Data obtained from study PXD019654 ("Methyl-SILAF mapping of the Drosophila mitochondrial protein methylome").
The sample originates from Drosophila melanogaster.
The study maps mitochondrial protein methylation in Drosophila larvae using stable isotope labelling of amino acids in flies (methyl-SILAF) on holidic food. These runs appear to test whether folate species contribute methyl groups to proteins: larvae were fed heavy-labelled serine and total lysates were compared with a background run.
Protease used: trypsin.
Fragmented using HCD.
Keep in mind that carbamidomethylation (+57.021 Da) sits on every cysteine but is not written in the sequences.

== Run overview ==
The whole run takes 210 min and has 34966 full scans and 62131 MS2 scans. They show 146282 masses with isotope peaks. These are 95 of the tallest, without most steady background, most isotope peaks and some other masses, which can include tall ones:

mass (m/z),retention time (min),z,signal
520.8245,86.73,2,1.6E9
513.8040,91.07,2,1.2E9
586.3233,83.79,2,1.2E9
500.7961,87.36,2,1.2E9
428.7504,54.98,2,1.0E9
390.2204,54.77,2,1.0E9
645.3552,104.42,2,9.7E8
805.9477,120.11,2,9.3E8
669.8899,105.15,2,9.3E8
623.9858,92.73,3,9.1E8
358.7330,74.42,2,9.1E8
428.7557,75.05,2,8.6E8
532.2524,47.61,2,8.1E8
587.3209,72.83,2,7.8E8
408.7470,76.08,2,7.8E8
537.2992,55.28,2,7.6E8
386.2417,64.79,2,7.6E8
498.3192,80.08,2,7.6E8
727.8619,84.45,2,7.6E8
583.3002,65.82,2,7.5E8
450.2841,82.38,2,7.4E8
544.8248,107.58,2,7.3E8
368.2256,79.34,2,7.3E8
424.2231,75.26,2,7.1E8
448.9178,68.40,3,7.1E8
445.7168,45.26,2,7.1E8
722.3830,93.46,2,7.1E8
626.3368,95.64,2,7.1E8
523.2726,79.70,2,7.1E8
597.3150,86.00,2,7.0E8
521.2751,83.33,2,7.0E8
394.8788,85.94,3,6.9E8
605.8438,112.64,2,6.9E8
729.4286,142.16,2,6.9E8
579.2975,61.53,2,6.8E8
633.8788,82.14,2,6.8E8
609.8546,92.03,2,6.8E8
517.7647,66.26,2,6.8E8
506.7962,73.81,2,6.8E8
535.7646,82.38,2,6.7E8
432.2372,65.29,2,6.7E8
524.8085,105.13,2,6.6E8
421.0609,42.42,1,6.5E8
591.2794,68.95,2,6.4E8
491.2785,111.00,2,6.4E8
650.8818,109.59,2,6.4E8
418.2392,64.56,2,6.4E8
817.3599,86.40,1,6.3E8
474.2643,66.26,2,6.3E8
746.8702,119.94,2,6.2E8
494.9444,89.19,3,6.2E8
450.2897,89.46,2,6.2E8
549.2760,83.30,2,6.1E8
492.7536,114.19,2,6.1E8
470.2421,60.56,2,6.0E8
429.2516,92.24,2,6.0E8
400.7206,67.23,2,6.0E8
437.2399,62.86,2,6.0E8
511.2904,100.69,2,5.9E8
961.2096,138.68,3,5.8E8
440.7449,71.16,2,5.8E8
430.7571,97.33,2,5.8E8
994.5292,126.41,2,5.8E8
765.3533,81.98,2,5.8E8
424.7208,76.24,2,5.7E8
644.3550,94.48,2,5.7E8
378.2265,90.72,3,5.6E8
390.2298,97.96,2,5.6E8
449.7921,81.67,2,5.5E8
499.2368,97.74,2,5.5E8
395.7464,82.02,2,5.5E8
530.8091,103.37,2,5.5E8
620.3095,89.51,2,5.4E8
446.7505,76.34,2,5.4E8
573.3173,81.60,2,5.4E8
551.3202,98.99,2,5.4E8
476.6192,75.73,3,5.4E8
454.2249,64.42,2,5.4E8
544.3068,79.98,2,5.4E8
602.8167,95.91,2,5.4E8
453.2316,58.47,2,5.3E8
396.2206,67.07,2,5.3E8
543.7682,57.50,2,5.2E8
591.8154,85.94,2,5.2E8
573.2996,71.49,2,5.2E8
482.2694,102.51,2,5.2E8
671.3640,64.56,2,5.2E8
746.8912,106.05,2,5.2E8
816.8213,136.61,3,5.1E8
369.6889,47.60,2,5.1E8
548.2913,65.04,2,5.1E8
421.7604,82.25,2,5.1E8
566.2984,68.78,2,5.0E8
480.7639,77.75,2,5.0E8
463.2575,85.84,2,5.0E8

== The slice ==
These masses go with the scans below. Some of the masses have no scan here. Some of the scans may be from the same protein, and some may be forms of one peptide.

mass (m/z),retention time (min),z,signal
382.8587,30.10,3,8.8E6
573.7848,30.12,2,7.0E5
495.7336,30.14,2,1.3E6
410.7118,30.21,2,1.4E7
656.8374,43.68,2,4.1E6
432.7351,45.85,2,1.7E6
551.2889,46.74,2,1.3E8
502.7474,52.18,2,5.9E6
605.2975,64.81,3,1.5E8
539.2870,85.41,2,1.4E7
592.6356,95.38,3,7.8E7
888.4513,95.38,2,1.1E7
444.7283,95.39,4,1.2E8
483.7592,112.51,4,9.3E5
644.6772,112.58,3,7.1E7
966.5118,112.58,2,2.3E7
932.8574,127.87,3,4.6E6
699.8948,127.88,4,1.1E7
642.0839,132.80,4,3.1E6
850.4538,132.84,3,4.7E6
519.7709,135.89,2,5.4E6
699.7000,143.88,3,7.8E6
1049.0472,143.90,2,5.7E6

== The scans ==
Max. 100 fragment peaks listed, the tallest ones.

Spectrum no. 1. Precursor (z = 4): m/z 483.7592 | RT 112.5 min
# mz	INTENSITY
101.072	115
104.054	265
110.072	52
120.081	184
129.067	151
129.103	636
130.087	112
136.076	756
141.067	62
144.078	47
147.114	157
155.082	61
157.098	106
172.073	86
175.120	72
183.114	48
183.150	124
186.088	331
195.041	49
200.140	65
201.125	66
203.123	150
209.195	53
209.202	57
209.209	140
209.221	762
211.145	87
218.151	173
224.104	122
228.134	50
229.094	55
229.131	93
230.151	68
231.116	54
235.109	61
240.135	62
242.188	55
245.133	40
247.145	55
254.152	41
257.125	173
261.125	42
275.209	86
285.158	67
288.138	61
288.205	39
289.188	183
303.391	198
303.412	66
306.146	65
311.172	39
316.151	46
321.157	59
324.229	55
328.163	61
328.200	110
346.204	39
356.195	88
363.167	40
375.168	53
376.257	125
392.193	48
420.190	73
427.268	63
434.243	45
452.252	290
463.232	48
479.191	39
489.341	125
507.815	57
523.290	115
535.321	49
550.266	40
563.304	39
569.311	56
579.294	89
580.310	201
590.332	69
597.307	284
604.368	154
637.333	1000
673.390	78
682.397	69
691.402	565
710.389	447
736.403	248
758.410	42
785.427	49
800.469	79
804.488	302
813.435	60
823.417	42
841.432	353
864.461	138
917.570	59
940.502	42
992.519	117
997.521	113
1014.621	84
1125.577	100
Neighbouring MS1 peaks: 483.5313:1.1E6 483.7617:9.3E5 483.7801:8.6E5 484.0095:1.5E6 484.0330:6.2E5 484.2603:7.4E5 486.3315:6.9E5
Matched peaks: y1 +K (147.114), y2 +A (218.151), y3 +A (289.188), y4 +Y (452.252), y5 +A (523.290), y6 +G (580.310), y7 +G (637.333), y8 +V (736.403), y10 +GA (864.461), y12 +GA (992.519), b2 +KA (200.140), b4 +FS (434.243), b5 +Y (597.307), b6 +L (710.389), b7 +M (841.432), b8 +V (940.502), b9 +G (997.521), b11 +AG (1125.577), y1-H2O (129.103), y1-NH3 (130.087), y2-NH3 (201.125), b2-NH3 (183.114), b5-H2O (579.294), b7-H2O (823.417), a5 (569.311), a6 (682.397), a7 (813.435), GA-CO internal (101.072), GA internal (129.067), VG internal (157.098), GAG internal (186.088), MV-CO internal (203.123), VGA internal (228.134), MV internal (231.116), FS internal (235.109), LM internal (245.133), GAGA internal (257.125), VGAG internal (285.158), MVG internal (288.138), AFS internal (306.146), GAYA internal (363.167), imm M (104.054), imm F (120.081), imm Y (136.076)
Potential peptides:
1. KAFSYLMVGAGAVGGAYAAK - 0.99
Source protein: Cytochrome b-c1 complex subunit Rieske, mitochondrial (RFeSP, Q9VQ29)

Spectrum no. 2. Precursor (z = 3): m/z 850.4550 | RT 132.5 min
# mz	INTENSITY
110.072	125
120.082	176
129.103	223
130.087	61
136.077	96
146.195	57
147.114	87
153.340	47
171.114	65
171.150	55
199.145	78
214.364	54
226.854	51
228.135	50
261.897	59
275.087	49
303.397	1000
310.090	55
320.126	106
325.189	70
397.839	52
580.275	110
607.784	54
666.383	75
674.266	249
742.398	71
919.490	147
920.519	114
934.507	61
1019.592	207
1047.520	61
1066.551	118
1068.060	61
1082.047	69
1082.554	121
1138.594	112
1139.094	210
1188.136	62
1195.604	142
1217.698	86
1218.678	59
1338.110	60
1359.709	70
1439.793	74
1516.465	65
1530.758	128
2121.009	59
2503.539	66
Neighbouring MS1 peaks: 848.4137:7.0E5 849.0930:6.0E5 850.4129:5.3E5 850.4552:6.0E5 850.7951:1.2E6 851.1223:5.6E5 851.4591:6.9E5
Matched peaks: y9 (919.490), y10 +F (1066.551), y11 +E (1195.604), y14 +PTH (1530.758), b9 (920.519), b10 +V (1019.592), b12 +PT (1217.698), b14++ +HE (742.398), b20++ (1082.047), b21++ +L (1138.594), b22++ +V (1188.136), PLN internal (325.189), PLNLEV internal (666.383), imm H (110.072), imm F (120.082), b20++ iso1 (1082.554), b21++ iso1 (1139.094)
Potential peptides:
1. KGPAPLNLEVPTHEFPNEGLLVVG plus a sodium ion in place of a proton (+21.982 Da), site not determined - 0.40
Source protein: Cytochrome b-c1 complex subunit Rieske, mitochondrial (RFeSP, Q9VQ29), if the peptide is right

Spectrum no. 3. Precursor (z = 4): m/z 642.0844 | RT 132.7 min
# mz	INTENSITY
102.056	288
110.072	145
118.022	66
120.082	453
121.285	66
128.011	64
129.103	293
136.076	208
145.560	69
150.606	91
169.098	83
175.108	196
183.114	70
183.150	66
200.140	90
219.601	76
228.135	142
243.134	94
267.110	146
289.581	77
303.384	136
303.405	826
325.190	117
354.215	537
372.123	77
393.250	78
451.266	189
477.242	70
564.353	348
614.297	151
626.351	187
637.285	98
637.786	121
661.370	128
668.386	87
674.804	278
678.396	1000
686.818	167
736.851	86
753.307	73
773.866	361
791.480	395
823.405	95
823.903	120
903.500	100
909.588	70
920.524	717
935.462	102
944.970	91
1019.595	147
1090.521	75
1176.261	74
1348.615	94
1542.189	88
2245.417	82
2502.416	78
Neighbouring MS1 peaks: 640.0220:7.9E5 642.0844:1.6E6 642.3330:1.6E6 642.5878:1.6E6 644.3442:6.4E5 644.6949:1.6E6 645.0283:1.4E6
Matched peaks: y2 +VG (175.108), y9 (935.462), y12 +HEF (1348.615), y14++ +PT (773.866), y15++ +V (823.405), b4 (354.215), b5 +P (451.266), b6 +L (564.353), b7 +N (678.396), b8 +L (791.480), b9 +E (920.524), b10 +V (1019.595), b2-NH3 (169.098), b7-NH3 (661.370), b9-NH3 (903.500), LN-CO internal (200.140), LN internal (228.135), LE internal (243.134), HE internal (267.110), PLN internal (325.190), imm E (102.056), imm H (110.072), imm F (120.082), y15++ iso1 (823.903)
Potential peptides:
1. KGPAPLNLEVPTHEFPNEGLLVVG and a calcium ion in place of two protons (+37.947 Da), position not fixed by the fragments - 0.40
Source protein: Cytochrome b-c1 complex subunit Rieske, mitochondrial (RFeSP, Q9VQ29), if the peptide is right

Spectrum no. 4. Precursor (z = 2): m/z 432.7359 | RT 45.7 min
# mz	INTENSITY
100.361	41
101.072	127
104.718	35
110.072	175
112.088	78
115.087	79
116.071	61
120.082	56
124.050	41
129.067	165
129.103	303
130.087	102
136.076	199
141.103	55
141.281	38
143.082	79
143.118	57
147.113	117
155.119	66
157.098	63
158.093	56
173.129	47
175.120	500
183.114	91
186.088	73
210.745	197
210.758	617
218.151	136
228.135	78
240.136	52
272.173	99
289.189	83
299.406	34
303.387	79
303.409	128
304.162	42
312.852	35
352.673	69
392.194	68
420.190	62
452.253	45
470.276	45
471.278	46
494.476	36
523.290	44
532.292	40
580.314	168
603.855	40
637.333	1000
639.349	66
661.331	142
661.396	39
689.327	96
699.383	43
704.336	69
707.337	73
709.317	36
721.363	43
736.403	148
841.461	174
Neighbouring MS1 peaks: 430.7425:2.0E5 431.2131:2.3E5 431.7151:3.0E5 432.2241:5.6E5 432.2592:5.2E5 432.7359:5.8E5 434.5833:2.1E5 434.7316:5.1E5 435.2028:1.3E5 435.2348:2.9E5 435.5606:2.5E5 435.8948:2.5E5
Against scan 1, the neutral mass is about 1067.55 Da lighter. The peaks in common include scan 1's y1, y2, y3, y4, y5, y6, y7 and y8.
Matched peaks: y1 +K (147.113), y2 +A (218.151), y3 +A (289.189), y4 +Y (452.253), y5 +A (523.290), y6 +G (580.314), y7 +G (637.333), y8 +V (736.403), b2 +GA (129.067), b3 +V (228.135), y1-H2O (129.103), y1-NH3 (130.087), a2 (101.072), GGA internal (186.088), imm Y (136.076)
Potential peptides:
1. GAVGGAYAAK - 0.99
Source protein: Cytochrome b-c1 complex subunit Rieske, mitochondrial (RFeSP, Q9VQ29)

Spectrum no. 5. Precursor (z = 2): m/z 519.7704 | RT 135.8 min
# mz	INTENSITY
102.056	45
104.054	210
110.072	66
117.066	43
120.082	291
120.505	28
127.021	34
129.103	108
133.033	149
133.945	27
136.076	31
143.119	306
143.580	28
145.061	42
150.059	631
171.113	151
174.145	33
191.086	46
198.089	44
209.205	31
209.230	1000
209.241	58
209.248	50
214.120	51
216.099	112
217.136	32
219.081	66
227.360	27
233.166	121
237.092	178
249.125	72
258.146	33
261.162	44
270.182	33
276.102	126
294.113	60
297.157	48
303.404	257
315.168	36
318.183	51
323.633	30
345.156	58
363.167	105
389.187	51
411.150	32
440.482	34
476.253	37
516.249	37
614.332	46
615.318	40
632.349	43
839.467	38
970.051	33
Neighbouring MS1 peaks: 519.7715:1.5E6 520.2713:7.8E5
Matched peaks: y1 +M (150.059), y2 +S (237.092), y3 +G (294.113), b2 +GL (171.113), b3 +V (270.182), b6 +NTF (632.349), y2-H2O (219.081), y3-H2O (276.102), y4-H2O (389.187), b6-H2O (614.332), b6-NH3 (615.318), a2 (143.119), GS-CO internal (117.066), GS internal (145.061), NT-H2O internal (198.089), VN internal (214.120), NT internal (216.099), FI-CO internal (233.166), TF internal (249.125), IGS internal (258.146), FI internal (261.162), VNT-H2O internal (297.157), VNT internal (315.168), FIG internal (318.183), NTF-H2O internal (345.156), NTF internal (363.167), NTFI internal (476.253), imm M (104.054), imm F (120.082)
Potential peptides:
1. GLVNTFIGSM - 0.99
Source protein: Cytochrome b-c1 complex subunit Rieske, mitochondrial (RFeSP, Q9VQ29)

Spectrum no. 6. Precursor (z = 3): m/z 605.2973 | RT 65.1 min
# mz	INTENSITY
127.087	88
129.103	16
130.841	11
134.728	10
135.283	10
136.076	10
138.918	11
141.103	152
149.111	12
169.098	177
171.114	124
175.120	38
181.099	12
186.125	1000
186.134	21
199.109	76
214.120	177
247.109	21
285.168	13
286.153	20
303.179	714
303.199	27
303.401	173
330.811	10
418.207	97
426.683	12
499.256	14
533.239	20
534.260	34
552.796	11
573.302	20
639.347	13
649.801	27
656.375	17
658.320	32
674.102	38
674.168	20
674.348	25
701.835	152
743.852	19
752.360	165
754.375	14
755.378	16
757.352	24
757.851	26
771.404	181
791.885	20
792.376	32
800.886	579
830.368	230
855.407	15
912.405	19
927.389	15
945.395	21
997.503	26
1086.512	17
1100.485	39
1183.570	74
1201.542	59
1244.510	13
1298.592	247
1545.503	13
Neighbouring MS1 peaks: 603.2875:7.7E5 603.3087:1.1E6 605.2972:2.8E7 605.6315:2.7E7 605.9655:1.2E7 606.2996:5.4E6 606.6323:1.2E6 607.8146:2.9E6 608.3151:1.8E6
Matched peaks: y1 +R (175.120), y2 +Q (303.179), y3 +D (418.207), y4 +D (533.239), y7 +PEA (830.368), y8 +D (945.395), y11++ +TLR (658.320), y12++ +S (701.835), y13++ +T (752.360), y14++ +P (800.886), y14+++ (534.260), b2 +NV (214.120), b5 +PTS (499.256), y2-H2O (285.168), y2-NH3 (286.153), y8-H2O (927.389), y11-NH3 (1298.592), y11-NH3++ (649.801), y13-NH3++ (743.852), y14-H2O++ (791.885), y14-NH3++ (792.376), a2 (186.125), PT-CO internal (171.114), PT-H2O internal (181.099), PT internal (199.109), PTSTLR internal (656.375)
Potential peptides:
1. NVPTSTLRDPEADDQR - 0.99
Source protein: Cytochrome b-c1 complex subunit Rieske, mitochondrial (RFeSP, Q9VQ29)

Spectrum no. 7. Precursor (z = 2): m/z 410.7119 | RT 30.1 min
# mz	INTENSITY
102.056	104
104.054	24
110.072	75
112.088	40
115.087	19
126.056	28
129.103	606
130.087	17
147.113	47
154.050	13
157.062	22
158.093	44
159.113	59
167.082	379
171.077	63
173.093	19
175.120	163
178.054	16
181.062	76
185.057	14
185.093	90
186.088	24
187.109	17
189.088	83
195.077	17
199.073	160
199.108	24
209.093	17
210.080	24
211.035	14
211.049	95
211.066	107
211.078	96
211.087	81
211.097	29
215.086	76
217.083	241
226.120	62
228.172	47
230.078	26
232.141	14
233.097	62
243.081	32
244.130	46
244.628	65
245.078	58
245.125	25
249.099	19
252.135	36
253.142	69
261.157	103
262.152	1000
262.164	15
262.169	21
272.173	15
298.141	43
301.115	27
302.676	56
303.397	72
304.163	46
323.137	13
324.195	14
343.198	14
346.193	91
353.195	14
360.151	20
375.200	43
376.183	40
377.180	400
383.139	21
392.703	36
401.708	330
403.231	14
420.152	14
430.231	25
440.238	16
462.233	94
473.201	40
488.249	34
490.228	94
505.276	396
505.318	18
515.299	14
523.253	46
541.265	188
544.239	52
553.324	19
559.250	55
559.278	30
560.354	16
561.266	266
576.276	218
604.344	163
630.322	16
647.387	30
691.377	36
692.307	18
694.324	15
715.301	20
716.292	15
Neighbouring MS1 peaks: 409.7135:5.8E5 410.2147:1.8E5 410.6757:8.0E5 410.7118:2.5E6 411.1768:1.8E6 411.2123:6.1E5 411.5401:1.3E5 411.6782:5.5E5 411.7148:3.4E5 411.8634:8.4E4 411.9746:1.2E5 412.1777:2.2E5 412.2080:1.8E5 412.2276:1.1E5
Matched peaks: y1 +R (175.120), y2 +S (262.152), y3 +D (377.180), y4 +K (505.276), y4++ (253.142), y5 +V (604.344), y5++ (302.676), y6 +S (691.377), y6++ (346.193), b2 +ES (217.083), b5 +VKD (559.278), y1-NH3 (158.093), y2-NH3 (245.125), y3-NH3 (360.151), y4-NH3 (488.249), y4-NH3++ (244.628), b2-H2O (199.073), b3-H2O (298.141), b5-H2O (541.265), a1 (102.056), a2 (189.088), precursor-H2O++ (401.708), SV-CO internal (159.113), SV internal (187.109), VK internal (228.172), KD internal (244.130), VKD internal (343.198), SVKD internal (430.231), imm R-NH3 (112.088)
Potential peptides:
1. ESVKDSR - 0.99
Source protein: Cytochrome b-c1 complex subunit Rieske, mitochondrial (RFeSP, Q9VQ29)

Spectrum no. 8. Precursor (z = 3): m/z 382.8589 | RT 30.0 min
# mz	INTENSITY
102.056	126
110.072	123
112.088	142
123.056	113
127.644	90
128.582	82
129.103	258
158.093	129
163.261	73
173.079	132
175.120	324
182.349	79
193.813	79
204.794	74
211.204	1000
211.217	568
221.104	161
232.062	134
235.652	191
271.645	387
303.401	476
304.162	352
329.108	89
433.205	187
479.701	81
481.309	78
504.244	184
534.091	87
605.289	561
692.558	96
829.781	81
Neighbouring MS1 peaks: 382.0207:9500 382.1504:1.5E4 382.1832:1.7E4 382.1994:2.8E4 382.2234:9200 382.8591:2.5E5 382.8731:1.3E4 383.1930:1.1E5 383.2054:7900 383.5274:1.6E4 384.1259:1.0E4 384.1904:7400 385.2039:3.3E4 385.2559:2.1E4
Matched peaks: y1 +R (175.120), y2 +E (304.162), y3 +E (433.205), y4 +A (504.244), y5 +T (605.289), b4++ (271.645), y1-NH3 (158.093), imm E (102.056), imm R-NH3 (112.088)
Potential peptides:
1. RRNDTAEER - 0.99
Source protein: Cytochrome b-c1 complex subunit Rieske, mitochondrial (RFeSP, Q9VQ29)

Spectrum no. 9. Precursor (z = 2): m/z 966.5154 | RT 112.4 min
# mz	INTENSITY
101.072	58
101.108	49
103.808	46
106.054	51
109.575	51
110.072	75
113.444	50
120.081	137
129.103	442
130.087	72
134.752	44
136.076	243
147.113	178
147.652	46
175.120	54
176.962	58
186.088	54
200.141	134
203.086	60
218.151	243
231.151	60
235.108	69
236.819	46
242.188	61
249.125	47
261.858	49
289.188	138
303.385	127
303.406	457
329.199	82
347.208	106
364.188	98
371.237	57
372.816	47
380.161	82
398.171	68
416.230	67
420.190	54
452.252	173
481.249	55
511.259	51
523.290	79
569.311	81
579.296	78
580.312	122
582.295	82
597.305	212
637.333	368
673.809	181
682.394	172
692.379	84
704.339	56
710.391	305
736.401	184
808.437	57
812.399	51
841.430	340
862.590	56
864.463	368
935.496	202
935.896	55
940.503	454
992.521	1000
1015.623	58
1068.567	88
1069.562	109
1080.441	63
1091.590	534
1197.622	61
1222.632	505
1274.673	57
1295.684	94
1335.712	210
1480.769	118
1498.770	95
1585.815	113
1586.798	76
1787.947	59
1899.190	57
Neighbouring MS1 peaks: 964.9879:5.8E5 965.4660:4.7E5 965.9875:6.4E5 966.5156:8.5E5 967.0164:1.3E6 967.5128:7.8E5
Same neutral mass as scan 1, in a different charge state and at about the same time. Shared peaks include scan 1's y3, y4, y5, y6, y7, y8, y10 and y12.
Matched peaks: y1 +K (147.113), y2 +A (218.151), y3 +A (289.188), y4 +Y (452.252), y5 +A (523.290), y6 +G (580.312), y7 +G (637.333), y8 +V (736.401), y10 +GA (864.463), y11 +A (935.496), y12 +G (992.521), y13 +V (1091.590), y14 +M (1222.632), y15 +L (1335.712), y16 +Y (1498.770), y17 +S (1585.815), b2 +KA (200.141), b3 +F (347.208), b5 +SY (597.305), b6 +L (710.391), b7 +M (841.430), b8 +V (940.503), b10 +GA (1068.567), b13 +GAV (1295.684), b16 +GGA (1480.769), y1-H2O (129.103), y1-NH3 (130.087), b3-H2O (329.199), b4-H2O (416.230), b5-H2O (579.296), b6-H2O (692.379), a1 (101.108), a5 (569.311), a6 (682.394), GAG internal (186.088), FS internal (235.108), SYL internal (364.188), FSY-H2O internal (380.161), FSY internal (398.171), FSYL internal (511.259), imm F (120.081), imm Y (136.076), b10 iso1 (1069.562)
Potential peptides:
1. KAFSYLMVGAGAVGGAYAAK - 0.99
Source protein: Cytochrome b-c1 complex subunit Rieske, mitochondrial (RFeSP, Q9VQ29)

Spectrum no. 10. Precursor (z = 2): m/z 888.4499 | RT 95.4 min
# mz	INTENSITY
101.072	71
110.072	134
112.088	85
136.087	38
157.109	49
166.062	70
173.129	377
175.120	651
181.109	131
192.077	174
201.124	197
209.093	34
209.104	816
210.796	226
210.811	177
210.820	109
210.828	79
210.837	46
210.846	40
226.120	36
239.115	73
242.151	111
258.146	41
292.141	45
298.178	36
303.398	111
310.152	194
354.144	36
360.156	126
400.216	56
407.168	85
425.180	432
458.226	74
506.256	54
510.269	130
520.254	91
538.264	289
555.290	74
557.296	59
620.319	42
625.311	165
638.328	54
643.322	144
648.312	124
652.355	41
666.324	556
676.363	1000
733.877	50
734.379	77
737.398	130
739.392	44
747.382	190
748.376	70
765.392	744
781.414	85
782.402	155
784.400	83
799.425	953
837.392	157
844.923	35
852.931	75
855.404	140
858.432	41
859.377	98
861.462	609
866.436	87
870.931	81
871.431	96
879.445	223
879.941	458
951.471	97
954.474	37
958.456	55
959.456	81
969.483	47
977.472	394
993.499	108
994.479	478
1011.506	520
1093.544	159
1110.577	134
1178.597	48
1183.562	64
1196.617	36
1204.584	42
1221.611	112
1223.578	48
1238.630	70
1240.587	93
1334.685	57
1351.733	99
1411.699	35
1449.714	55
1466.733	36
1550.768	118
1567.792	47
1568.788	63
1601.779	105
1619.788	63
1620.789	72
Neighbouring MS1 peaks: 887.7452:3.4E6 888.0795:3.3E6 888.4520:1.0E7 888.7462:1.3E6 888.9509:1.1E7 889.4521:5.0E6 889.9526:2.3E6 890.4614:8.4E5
Matched peaks: y1 +R (175.120), y5 (652.355), y6 +F (799.425), y8 +PD (1011.506), y8++ (506.256), y9 +V (1110.577), y10 +Q (1238.630), y11++ +L (676.363), y12 +D (1466.733), y12++ (733.877), y13 +T (1567.792), y13++ (784.400), y14++ +H (852.931), b2 +AH (209.104), b3 +T (310.152), b4 +D (425.180), b5 +L (538.264), b6 +Q (666.324), b7 +V (765.392), b9 +PD (977.472), b14 (1601.779), y1-H2O (157.109), y6-H2O (781.414), y6-NH3 (782.402), y8-H2O (993.499), y8-NH3 (994.479), y9-NH3 (1093.544), y10-NH3 (1221.611), y11-NH3 (1334.685), y12-NH3 (1449.714), y13-NH3 (1550.768), b3-H2O (292.141), b4-H2O (407.168), b5-H2O (520.254), b6-H2O (648.312), b7-H2O (747.382), b9-H2O (959.456), a2 (181.109), a5 (510.269), a6 (638.328), a7 (737.398), precursor-H2O++ (879.445), precursor-NH3++ (879.941), HT internal (239.115), LQ internal (242.151), HTD internal (354.144), PDF internal (360.156), TDLQ internal (458.226), imm Q (101.072), imm H (110.072), imm R-NH3 (112.088), y12++ iso1 (734.379), y13 iso1 (1568.788)
Potential peptides:
1. AHTDLQVPDFSAYRR - 0.99
Source protein: Cytochrome b-c1 complex subunit Rieske, mitochondrial (RFeSP, Q9VQ29)

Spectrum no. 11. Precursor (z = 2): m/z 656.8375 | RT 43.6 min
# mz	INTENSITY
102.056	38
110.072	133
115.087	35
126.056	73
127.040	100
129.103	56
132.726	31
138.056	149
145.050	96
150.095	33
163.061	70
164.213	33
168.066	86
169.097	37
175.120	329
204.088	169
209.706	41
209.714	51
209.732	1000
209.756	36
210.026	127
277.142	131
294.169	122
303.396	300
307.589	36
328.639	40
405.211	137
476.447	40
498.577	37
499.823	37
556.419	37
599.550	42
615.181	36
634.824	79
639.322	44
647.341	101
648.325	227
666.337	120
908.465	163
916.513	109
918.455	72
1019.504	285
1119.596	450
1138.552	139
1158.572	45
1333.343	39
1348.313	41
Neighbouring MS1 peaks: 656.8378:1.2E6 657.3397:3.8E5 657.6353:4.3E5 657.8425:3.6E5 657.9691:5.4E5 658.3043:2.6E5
Matched peaks: y1 +R (175.120), y3 +TE (405.211), y5 +IE (647.341), y8 +AAE (918.455), y9 +T (1019.504), b2 +HR (294.169), b6 (666.337), b8 +IE (908.465), b10 +TE (1138.552), y10-NH3 (1158.572), b2-NH3 (277.142), precursor-NH3++ (648.325), imm E (102.056), imm H (110.072)
Potential peptides:
1. HRTAAEIETER - 0.99
Source protein: Cytochrome b-c1 complex subunit Rieske, mitochondrial (RFeSP, Q9VQ29)

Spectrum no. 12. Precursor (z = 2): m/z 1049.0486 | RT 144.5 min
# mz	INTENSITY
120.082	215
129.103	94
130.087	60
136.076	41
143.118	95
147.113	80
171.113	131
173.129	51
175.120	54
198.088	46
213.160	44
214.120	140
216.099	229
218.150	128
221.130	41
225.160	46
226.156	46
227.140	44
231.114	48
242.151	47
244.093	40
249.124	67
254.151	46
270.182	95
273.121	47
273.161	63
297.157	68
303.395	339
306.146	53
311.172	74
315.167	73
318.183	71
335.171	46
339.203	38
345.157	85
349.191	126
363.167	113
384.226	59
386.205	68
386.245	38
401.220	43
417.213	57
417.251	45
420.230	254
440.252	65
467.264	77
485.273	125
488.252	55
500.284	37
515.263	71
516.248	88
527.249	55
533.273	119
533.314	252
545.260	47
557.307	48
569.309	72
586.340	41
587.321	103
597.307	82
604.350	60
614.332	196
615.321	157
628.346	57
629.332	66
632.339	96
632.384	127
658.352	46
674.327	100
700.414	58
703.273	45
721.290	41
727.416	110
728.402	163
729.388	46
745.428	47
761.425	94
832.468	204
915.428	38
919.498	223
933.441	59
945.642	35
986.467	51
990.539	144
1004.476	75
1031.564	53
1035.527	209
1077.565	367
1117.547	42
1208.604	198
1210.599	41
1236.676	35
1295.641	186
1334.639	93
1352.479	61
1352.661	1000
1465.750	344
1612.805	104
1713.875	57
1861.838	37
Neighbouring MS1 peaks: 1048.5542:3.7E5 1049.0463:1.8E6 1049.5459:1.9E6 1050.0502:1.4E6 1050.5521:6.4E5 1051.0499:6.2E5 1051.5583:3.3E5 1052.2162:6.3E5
Relative to scan 5, the neutral mass is about 1058.56 Da heavier. Recurring here: that scan's b2, b3 and b6. Shifted by that mass: scan 5's y1 to 1208.604 (y12 here), y2 to 1295.641 (y13 here), y3 to 1352.661 (y14 here).
Matched peaks: y1 +K (147.113), y2 +A (218.150), y3 +M (349.191), y4 +A (420.230), y5 +L (533.314), y6 +V (632.384), y7 +E (761.425), y8 +A (832.468), y9 +S (919.498), y10 +A (990.539), y11 +S (1077.565), y12 +M (1208.604), y13 +S (1295.641), y14 +G (1352.661), y15 +I (1465.750), y16 +F (1612.805), y17 +T (1713.875), b2 +GL (171.113), b3 +V (270.182), b4 +N (384.226), b5 +T (485.273), b6 +F (632.339), b7 +I (745.428), y1-H2O (129.103), y1-NH3 (130.087), y14-H2O (1334.639), b5-H2O (467.264), b6-H2O (614.332), b6-NH3 (615.321), b7-H2O (727.416), b7-NH3 (728.402), a2 (143.118), a6 (604.350), NT-H2O internal (198.088), LV internal (213.160), VN internal (214.120), NT internal (216.099), TF-CO internal (221.130), TF-H2O internal (231.114), TF internal (249.124), VNT-H2O internal (297.157), VNT internal (315.167), FIG internal (318.183), NTF-H2O internal (345.157), NTF internal (363.167), imm F (120.082)
Potential peptides:
1. GLVNTFIGSMSASAEVLAMAK - 0.99
Source protein: Cytochrome b-c1 complex subunit Rieske, mitochondrial (RFeSP, Q9VQ29)

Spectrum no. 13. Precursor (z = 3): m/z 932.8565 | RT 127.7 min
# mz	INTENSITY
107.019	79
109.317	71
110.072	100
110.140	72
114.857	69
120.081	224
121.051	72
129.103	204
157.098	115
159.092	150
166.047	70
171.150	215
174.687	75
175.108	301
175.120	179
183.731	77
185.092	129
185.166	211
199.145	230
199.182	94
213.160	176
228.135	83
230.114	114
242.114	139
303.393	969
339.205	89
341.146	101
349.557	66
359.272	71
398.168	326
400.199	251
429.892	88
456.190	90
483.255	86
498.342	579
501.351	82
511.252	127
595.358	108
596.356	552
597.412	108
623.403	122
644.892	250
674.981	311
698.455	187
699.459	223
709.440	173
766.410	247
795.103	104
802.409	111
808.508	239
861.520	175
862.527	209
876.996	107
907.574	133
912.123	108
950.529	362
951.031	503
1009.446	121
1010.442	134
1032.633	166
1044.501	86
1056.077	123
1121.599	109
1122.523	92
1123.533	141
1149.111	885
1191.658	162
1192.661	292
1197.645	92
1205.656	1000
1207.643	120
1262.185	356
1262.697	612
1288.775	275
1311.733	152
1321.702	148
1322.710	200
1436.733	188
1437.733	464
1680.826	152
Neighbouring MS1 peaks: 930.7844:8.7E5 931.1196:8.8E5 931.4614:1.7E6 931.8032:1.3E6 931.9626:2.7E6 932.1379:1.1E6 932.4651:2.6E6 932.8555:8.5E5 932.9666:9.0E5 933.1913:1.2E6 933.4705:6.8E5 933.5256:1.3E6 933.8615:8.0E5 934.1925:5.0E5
Matched peaks: y2 +VG (175.108), b6 (623.403), b11++ (595.358), b12 +V (1288.775), b12++ (644.892), b16++ (876.996), b17++ +F (950.529), b19++ +PN (1056.077), b21++ +EG (1149.111), b22++ +L (1205.656), b23++ +L (1262.185), b24++ +V (1311.733), y2-H2O (157.098), PNE internal (341.146), PNEG internal (398.168), PNEGL internal (511.252), imm H (110.072), imm F (120.081), b17++ iso1 (951.031), b23++ iso1 (1262.697)
Potential peptides:
1. IRKGPAPLNLEVPTHEFPNEGLLVVG - 0.90
Source protein: Cytochrome b-c1 complex subunit Rieske, mitochondrial (RFeSP, Q9VQ29)

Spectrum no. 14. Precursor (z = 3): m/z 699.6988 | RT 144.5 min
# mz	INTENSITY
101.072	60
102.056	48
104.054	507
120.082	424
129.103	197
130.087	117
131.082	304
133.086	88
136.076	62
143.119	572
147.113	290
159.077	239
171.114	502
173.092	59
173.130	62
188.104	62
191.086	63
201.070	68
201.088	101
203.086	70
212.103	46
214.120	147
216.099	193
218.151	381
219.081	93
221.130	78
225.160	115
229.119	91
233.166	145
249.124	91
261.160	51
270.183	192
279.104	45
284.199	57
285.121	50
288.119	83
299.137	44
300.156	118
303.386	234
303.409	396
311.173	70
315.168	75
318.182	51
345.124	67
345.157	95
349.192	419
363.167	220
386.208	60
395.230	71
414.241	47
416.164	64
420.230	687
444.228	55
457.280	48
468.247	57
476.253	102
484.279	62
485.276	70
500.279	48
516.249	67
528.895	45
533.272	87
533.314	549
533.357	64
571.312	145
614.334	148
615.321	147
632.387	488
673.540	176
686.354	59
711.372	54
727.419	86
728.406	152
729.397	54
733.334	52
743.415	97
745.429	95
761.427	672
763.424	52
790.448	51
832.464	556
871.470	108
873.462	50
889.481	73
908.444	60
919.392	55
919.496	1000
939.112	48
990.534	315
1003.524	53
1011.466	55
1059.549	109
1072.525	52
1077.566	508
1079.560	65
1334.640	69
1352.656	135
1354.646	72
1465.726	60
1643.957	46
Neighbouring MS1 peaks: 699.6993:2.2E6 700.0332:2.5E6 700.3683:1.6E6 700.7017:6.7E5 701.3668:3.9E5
Same neutral mass as scan 12, in a different charge state and at about the same time. The peaks in common include that scan's y5, y6, y7, y8, y9, y10, y11 and y14.
Matched peaks: y1 +K (147.113), y2 +A (218.151), y3 +M (349.192), y4 +A (420.230), y5 +L (533.314), y6 +V (632.387), y7 +E (761.427), y8 +A (832.464), y9 +S (919.496), y10 +A (990.534), y11 +S (1077.566), y14 +GSM (1352.656), b2 +GL (171.114), b3 +V (270.183), b5 +NT (485.276), b7 +FI (745.429), b9 +GS (889.481), y1-H2O (129.103), y1-NH3 (130.087), y7-H2O (743.415), y11-H2O (1059.549), y14-H2O (1334.640), b5-NH3 (468.247), b6-H2O (614.334), b6-NH3 (615.321), b7-H2O (727.419), b7-NH3 (728.406), b9-H2O (871.470), a2 (143.119), a5 (457.280), SA-CO internal (131.082), SA internal (159.077), AE-CO internal (173.092), NT-CO internal (188.104), SM-CO internal (191.086), SM-H2O internal (201.070), AE internal (201.088), AM internal (203.086), VN internal (214.120), NT internal (216.099), SM internal (219.081), TF-CO internal (221.130), EV internal (229.119), FI-CO internal (233.166), TF internal (249.124), FI internal (261.160), VLA internal (284.199), SAE internal (288.119), AEV internal (300.156), VNT internal (315.168), FIG internal (318.182), NTF-H2O internal (345.157), NTF internal (363.167), NTFI internal (476.253), imm E (102.056), imm M (104.054), imm F (120.082)
Potential peptides:
1. GLVNTFIGSMSASAEVLAMAK - 0.99
Source protein: Cytochrome b-c1 complex subunit Rieske, mitochondrial (RFeSP, Q9VQ29)

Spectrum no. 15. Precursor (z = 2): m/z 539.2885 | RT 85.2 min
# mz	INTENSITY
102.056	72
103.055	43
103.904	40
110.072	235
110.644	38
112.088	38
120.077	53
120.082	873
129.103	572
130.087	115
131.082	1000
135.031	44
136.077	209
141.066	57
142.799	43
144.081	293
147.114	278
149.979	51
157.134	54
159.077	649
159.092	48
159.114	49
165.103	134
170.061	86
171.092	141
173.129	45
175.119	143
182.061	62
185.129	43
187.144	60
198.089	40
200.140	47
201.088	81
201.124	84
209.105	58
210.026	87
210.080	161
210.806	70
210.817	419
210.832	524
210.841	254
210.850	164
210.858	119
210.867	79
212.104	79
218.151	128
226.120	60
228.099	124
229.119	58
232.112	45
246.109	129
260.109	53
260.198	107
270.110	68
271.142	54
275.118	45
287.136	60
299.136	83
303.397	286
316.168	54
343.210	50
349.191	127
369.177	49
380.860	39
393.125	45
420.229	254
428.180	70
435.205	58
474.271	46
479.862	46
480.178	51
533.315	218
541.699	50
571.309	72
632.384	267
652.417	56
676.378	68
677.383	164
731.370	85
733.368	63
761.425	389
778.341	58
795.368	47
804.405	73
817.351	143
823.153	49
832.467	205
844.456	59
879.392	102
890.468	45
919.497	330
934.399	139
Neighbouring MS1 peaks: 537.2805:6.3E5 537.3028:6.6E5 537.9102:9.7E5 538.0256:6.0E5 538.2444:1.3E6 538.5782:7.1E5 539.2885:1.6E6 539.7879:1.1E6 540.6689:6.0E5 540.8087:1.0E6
Relative to scan 14, the neutral mass is about 1019.51 Da lighter. Recurring here: scan 14's y2, y3, y4, y5, y6, y7, y8 and y9.
Matched peaks: y1 +K (147.114), y2 +A (218.151), y3 +M (349.191), y4 +A (420.229), y5 +L (533.315), y6 +V (632.384), y7 +E (761.425), y8 +A (832.467), y9 +S (919.497), b2 +SA (159.077), b3 +S (246.109), y1-H2O (129.103), y1-NH3 (130.087), y2-H2O (200.140), y2-NH3 (201.124), b2-H2O (141.066), b3-H2O (228.099), b4-H2O (299.136), b5-H2O (428.180), a2 (131.082), LAM internal (316.168), imm E (102.056)
Potential peptides:
1. SASAEVLAMAK - 0.99
Source protein: Cytochrome b-c1 complex subunit Rieske, mitochondrial (RFeSP, Q9VQ29)

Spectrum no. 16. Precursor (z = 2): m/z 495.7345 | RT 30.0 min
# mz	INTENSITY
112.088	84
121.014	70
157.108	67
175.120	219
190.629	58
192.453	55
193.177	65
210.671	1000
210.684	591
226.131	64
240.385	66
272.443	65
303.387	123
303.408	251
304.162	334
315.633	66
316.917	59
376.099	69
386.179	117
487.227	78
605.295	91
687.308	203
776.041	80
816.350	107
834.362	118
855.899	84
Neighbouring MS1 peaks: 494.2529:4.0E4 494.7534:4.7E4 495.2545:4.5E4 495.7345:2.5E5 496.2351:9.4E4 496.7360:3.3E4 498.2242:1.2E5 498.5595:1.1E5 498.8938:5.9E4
Against scan 8, this peptide measures about 156.10 Da lighter. Shared peaks include scan 8's y1, y2 and y5.
Matched peaks: y1 +R (175.120), y2 +E (304.162), y5 +TAE (605.295), y7 +ND (834.362), b3 +RND (386.179), b4 +T (487.227), b6 +AE (687.308), b7 +E (816.350), y1-H2O (157.108), imm R-NH3 (112.088)
Potential peptides:
1. RNDTAEER - 0.99
Source protein: Cytochrome b-c1 complex subunit Rieske, mitochondrial (RFeSP, Q9VQ29)

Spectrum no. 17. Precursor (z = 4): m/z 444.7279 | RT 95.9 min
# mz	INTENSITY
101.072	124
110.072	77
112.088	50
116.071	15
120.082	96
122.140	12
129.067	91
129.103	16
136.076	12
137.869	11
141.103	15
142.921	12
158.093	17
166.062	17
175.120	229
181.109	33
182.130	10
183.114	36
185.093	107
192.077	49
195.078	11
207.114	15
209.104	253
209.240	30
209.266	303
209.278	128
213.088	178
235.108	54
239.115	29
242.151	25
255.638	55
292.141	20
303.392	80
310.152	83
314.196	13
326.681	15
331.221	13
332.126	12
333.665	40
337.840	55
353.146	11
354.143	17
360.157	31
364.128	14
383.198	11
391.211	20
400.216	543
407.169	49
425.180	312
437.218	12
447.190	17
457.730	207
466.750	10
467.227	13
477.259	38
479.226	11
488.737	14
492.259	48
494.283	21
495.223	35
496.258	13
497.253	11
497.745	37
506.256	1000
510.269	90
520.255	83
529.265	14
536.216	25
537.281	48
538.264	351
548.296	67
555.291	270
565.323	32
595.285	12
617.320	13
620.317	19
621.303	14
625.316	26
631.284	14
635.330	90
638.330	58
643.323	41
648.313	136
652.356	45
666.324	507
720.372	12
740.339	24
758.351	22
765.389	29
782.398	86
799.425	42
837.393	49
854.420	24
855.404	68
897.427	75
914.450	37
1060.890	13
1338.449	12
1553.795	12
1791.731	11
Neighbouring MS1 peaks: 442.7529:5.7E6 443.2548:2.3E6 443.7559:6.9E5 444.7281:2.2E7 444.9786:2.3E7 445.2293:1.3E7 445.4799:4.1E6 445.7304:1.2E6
The same neutral mass as scan 10, at another charge. Shared peaks include that scan's b4, b5, b6, b7, y1, y5, y6 and y8++.
Matched peaks: y1 +R (175.120), y2 +R (331.221), y3 +Y (494.283), y4 +A (565.323), y5 +S (652.356), y5++ (326.681), y6 +F (799.425), y6++ (400.216), y7 +D (914.450), y7++ (457.730), y8++ +P (506.256), y8+++ (337.840), b2 +AH (209.104), b3 +T (310.152), b4 +D (425.180), b5 +L (538.264), b6 +Q (666.324), b6++ (333.665), b7 +V (765.389), b7++ (383.198), y1-NH3 (158.093), y2-NH3 (314.196), y3-NH3 (477.259), y4-NH3 (548.296), y5-NH3 (635.330), y6-NH3 (782.398), y6-H2O++ (391.211), y7-NH3 (897.427), y8-H2O++ (497.253), y8-NH3++ (497.745), b3-H2O (292.141), b4-H2O (407.169), b5-H2O (520.255), b6-H2O (648.313), a2 (181.109), a5 (510.269), a6 (638.330), PD-CO internal (185.093), FS-CO internal (207.114), PD internal (213.088), FS internal (235.108), HT internal (239.115), LQ internal (242.151), HTD internal (354.143), PDF internal (360.157), PDFS internal (447.190), HTDL internal (467.227), imm Q (101.072), imm H (110.072), imm R-NH3 (112.088), imm F (120.082), imm Y (136.076)
Potential peptides:
1. AHTDLQVPDFSAYRR - 0.99
Source protein: Cytochrome b-c1 complex subunit Rieske, mitochondrial (RFeSP, Q9VQ29)

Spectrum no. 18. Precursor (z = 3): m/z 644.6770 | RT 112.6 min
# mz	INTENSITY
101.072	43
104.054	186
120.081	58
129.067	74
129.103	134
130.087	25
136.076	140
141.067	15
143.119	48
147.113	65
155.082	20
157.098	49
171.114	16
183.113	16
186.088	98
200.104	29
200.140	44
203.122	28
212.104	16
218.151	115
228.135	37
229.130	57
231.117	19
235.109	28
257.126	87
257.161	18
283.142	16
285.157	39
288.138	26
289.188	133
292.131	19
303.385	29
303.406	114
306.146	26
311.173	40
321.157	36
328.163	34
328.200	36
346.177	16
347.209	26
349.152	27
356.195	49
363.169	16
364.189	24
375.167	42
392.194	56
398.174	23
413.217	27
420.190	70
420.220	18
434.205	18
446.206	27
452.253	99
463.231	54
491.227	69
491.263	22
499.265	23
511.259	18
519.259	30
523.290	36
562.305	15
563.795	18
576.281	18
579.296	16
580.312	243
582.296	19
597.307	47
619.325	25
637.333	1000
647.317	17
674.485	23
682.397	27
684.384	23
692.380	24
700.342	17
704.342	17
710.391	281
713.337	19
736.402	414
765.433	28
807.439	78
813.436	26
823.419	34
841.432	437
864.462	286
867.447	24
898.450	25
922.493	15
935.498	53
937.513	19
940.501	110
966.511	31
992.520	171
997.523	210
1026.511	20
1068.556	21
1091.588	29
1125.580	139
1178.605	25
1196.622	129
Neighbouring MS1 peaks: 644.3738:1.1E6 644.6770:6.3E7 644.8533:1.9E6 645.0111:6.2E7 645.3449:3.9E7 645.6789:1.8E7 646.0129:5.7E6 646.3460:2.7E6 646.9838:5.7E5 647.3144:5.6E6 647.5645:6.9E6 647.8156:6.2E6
The same neutral mass as scan 1, in a different charge state and at about the same time. Recurring here: scan 1's y3, y4, y5, y6, y7, y8, y10 and y12.
Matched peaks: y1 +K (147.113), y2 +A (218.151), y3 +A (289.188), y4 +Y (452.253), y5 +A (523.290), y6 +G (580.312), y7 +G (637.333), y8 +V (736.402), y9 +A (807.439), y10 +G (864.462), y11 +A (935.498), y12 +G (992.520), y13 +V (1091.588), b2 +KA (200.140), b3 +F (347.209), b5 +SY (597.307), b6 +L (710.391), b7 +M (841.432), b8 +V (940.501), b9 +G (997.523), b9++ (499.265), b10 +A (1068.556), b11 +G (1125.580), b12 +A (1196.622), y1-H2O (129.103), y1-NH3 (130.087), b2-NH3 (183.113), b5-H2O (579.296), b6-H2O (692.380), b7-H2O (823.419), b8-H2O (922.493), b12-H2O (1178.605), a6 (682.397), a7 (813.436), precursor++ (966.511), GA-CO internal (101.072), GA internal (129.067), AV-CO internal (143.119), VG internal (157.098), AV internal (171.114), GAG internal (186.088), AGA internal (200.104), MV-CO internal (203.122), VGA internal (228.135), MV internal (231.117), FS internal (235.109), GAGA internal (257.126), VGAG internal (285.157), MVG internal (288.138), GAY internal (292.131), AFS internal (306.146), SYL-H2O internal (346.177), GGAY internal (349.152), GAYA internal (363.169), SYL internal (364.189), FSY internal (398.174), FSYL internal (511.259), imm M (104.054), imm F (120.081), imm Y (136.076)
Potential peptides:
1. KAFSYLMVGAGAVGGAYAAK - 0.99
Source protein: Cytochrome b-c1 complex subunit Rieske, mitochondrial (RFeSP, Q9VQ29)

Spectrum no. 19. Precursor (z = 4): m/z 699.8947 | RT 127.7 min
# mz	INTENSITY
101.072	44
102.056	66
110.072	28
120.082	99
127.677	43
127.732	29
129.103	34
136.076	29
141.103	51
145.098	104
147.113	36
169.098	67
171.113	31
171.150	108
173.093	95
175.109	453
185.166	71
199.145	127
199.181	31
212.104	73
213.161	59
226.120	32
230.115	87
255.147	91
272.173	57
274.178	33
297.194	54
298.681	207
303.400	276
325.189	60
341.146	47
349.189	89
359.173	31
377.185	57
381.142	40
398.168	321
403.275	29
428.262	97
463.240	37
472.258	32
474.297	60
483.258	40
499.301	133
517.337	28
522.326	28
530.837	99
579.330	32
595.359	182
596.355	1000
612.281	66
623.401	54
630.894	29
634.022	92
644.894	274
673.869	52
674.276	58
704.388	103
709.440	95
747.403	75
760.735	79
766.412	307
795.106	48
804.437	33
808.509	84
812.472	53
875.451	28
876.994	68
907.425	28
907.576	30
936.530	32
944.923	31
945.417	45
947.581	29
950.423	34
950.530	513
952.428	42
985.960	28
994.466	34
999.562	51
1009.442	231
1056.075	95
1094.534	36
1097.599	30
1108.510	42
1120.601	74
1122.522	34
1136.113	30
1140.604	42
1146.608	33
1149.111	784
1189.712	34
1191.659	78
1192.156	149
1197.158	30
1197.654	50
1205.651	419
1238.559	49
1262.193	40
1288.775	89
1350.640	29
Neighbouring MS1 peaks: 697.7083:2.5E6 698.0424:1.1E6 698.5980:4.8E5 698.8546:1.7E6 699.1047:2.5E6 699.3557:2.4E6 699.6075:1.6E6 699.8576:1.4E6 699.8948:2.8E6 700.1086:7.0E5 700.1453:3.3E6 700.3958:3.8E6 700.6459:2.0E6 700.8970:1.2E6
The same neutral mass as scan 13, at another charge and at about the same time. Recurring here: scan 13's b12++, b16++, b17++, b19++, b21++, b22++, b23++ and y2.
Matched peaks: y2 +VG (175.109), y3 +V (274.178), y15++ (804.437), b6 (623.401), b9 +PLN (947.581), b9++ (474.297), b10++ +L (530.837), b11 +E (1189.712), b11++ (595.359), b12 +V (1288.775), b12++ (644.894), b15++ +PTH (812.472), b16++ +E (876.994), b17++ +F (950.530), b17+++ (634.022), b19++ +PN (1056.075), b19+++ (704.388), b20++ +E (1120.601), b20+++ (747.403), b21++ +G (1149.111), b21+++ (766.412), b22++ +L (1205.651), b23++ +L (1262.193), b10-NH3++ (522.326), b21-NH3++ (1140.604), PA-CO internal (141.103), PA internal (169.098), GL internal (171.113), VV-CO internal (171.150), LV-CO internal (185.166), VV internal (199.145), PN internal (212.104), LV internal (213.161), GPA internal (226.120), PLN internal (325.189), PNE internal (341.146), FPN internal (359.173), PNEG internal (398.168), PTHEF internal (612.281), imm E (102.056), imm H (110.072), imm F (120.082)
Potential peptides:
1. IRKGPAPLNLEVPTHEFPNEGLLVVG - 0.99
Source protein: Cytochrome b-c1 complex subunit Rieske, mitochondrial (RFeSP, Q9VQ29)

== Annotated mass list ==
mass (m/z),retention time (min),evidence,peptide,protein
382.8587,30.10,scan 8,RRNDTAEER,RFeSP
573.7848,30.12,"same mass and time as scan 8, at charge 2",RRNDTAEER,RFeSP
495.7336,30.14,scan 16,RNDTAEER,RFeSP
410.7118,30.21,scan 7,ESVKDSR,RFeSP
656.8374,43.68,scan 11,HRTAAEIETER,RFeSP
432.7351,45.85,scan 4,GAVGGAYAAK,RFeSP
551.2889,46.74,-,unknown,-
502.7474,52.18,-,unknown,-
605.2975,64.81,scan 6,NVPTSTLRDPEADDQR,RFeSP
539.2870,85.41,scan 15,SASAEVLAMAK,RFeSP
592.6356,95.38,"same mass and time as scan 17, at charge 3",AHTDLQVPDFSAYRR,RFeSP
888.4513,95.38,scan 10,AHTDLQVPDFSAYRR,RFeSP
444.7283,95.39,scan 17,AHTDLQVPDFSAYRR,RFeSP
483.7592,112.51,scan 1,KAFSYLMVGAGAVGGAYAAK,RFeSP
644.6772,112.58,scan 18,KAFSYLMVGAGAVGGAYAAK,RFeSP
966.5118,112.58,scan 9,KAFSYLMVGAGAVGGAYAAK,RFeSP
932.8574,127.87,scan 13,IRKGPAPLNLEVPTHEFPNEGLLVVG,RFeSP
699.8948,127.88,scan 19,IRKGPAPLNLEVPTHEFPNEGLLVVG,RFeSP
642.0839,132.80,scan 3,KGPAPLNLEVPTHEFPNEGLLVVG with a calcium ion in place of two protons (+37.947 Da); the site is not settled (only a guess),"RFeSP, if the peptide is right"
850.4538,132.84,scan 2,"KGPAPLNLEVPTHEFPNEGLLVVG, carrying a sodium ion in place of a proton (+21.982 Da) at an undetermined site (only a guess)","RFeSP, if the peptide is right"
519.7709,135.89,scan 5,GLVNTFIGSM,RFeSP
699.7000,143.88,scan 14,GLVNTFIGSMSASAEVLAMAK,RFeSP
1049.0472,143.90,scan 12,GLVNTFIGSMSASAEVLAMAK,RFeSP

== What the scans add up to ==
- Scans 1, 4, 5, 6, 7, 8, 9, 10, 11, 12, 13, 14, 15, 16, 17, 18 and 19: 12 peptides of Cytochrome b-c1 complex subunit Rieske, mitochondrial (RFeSP, Q9VQ29). These scans cover residues 36-107, 134-160 and 205-230 of its 230 residues. Scans 2 and 3 may belong here too.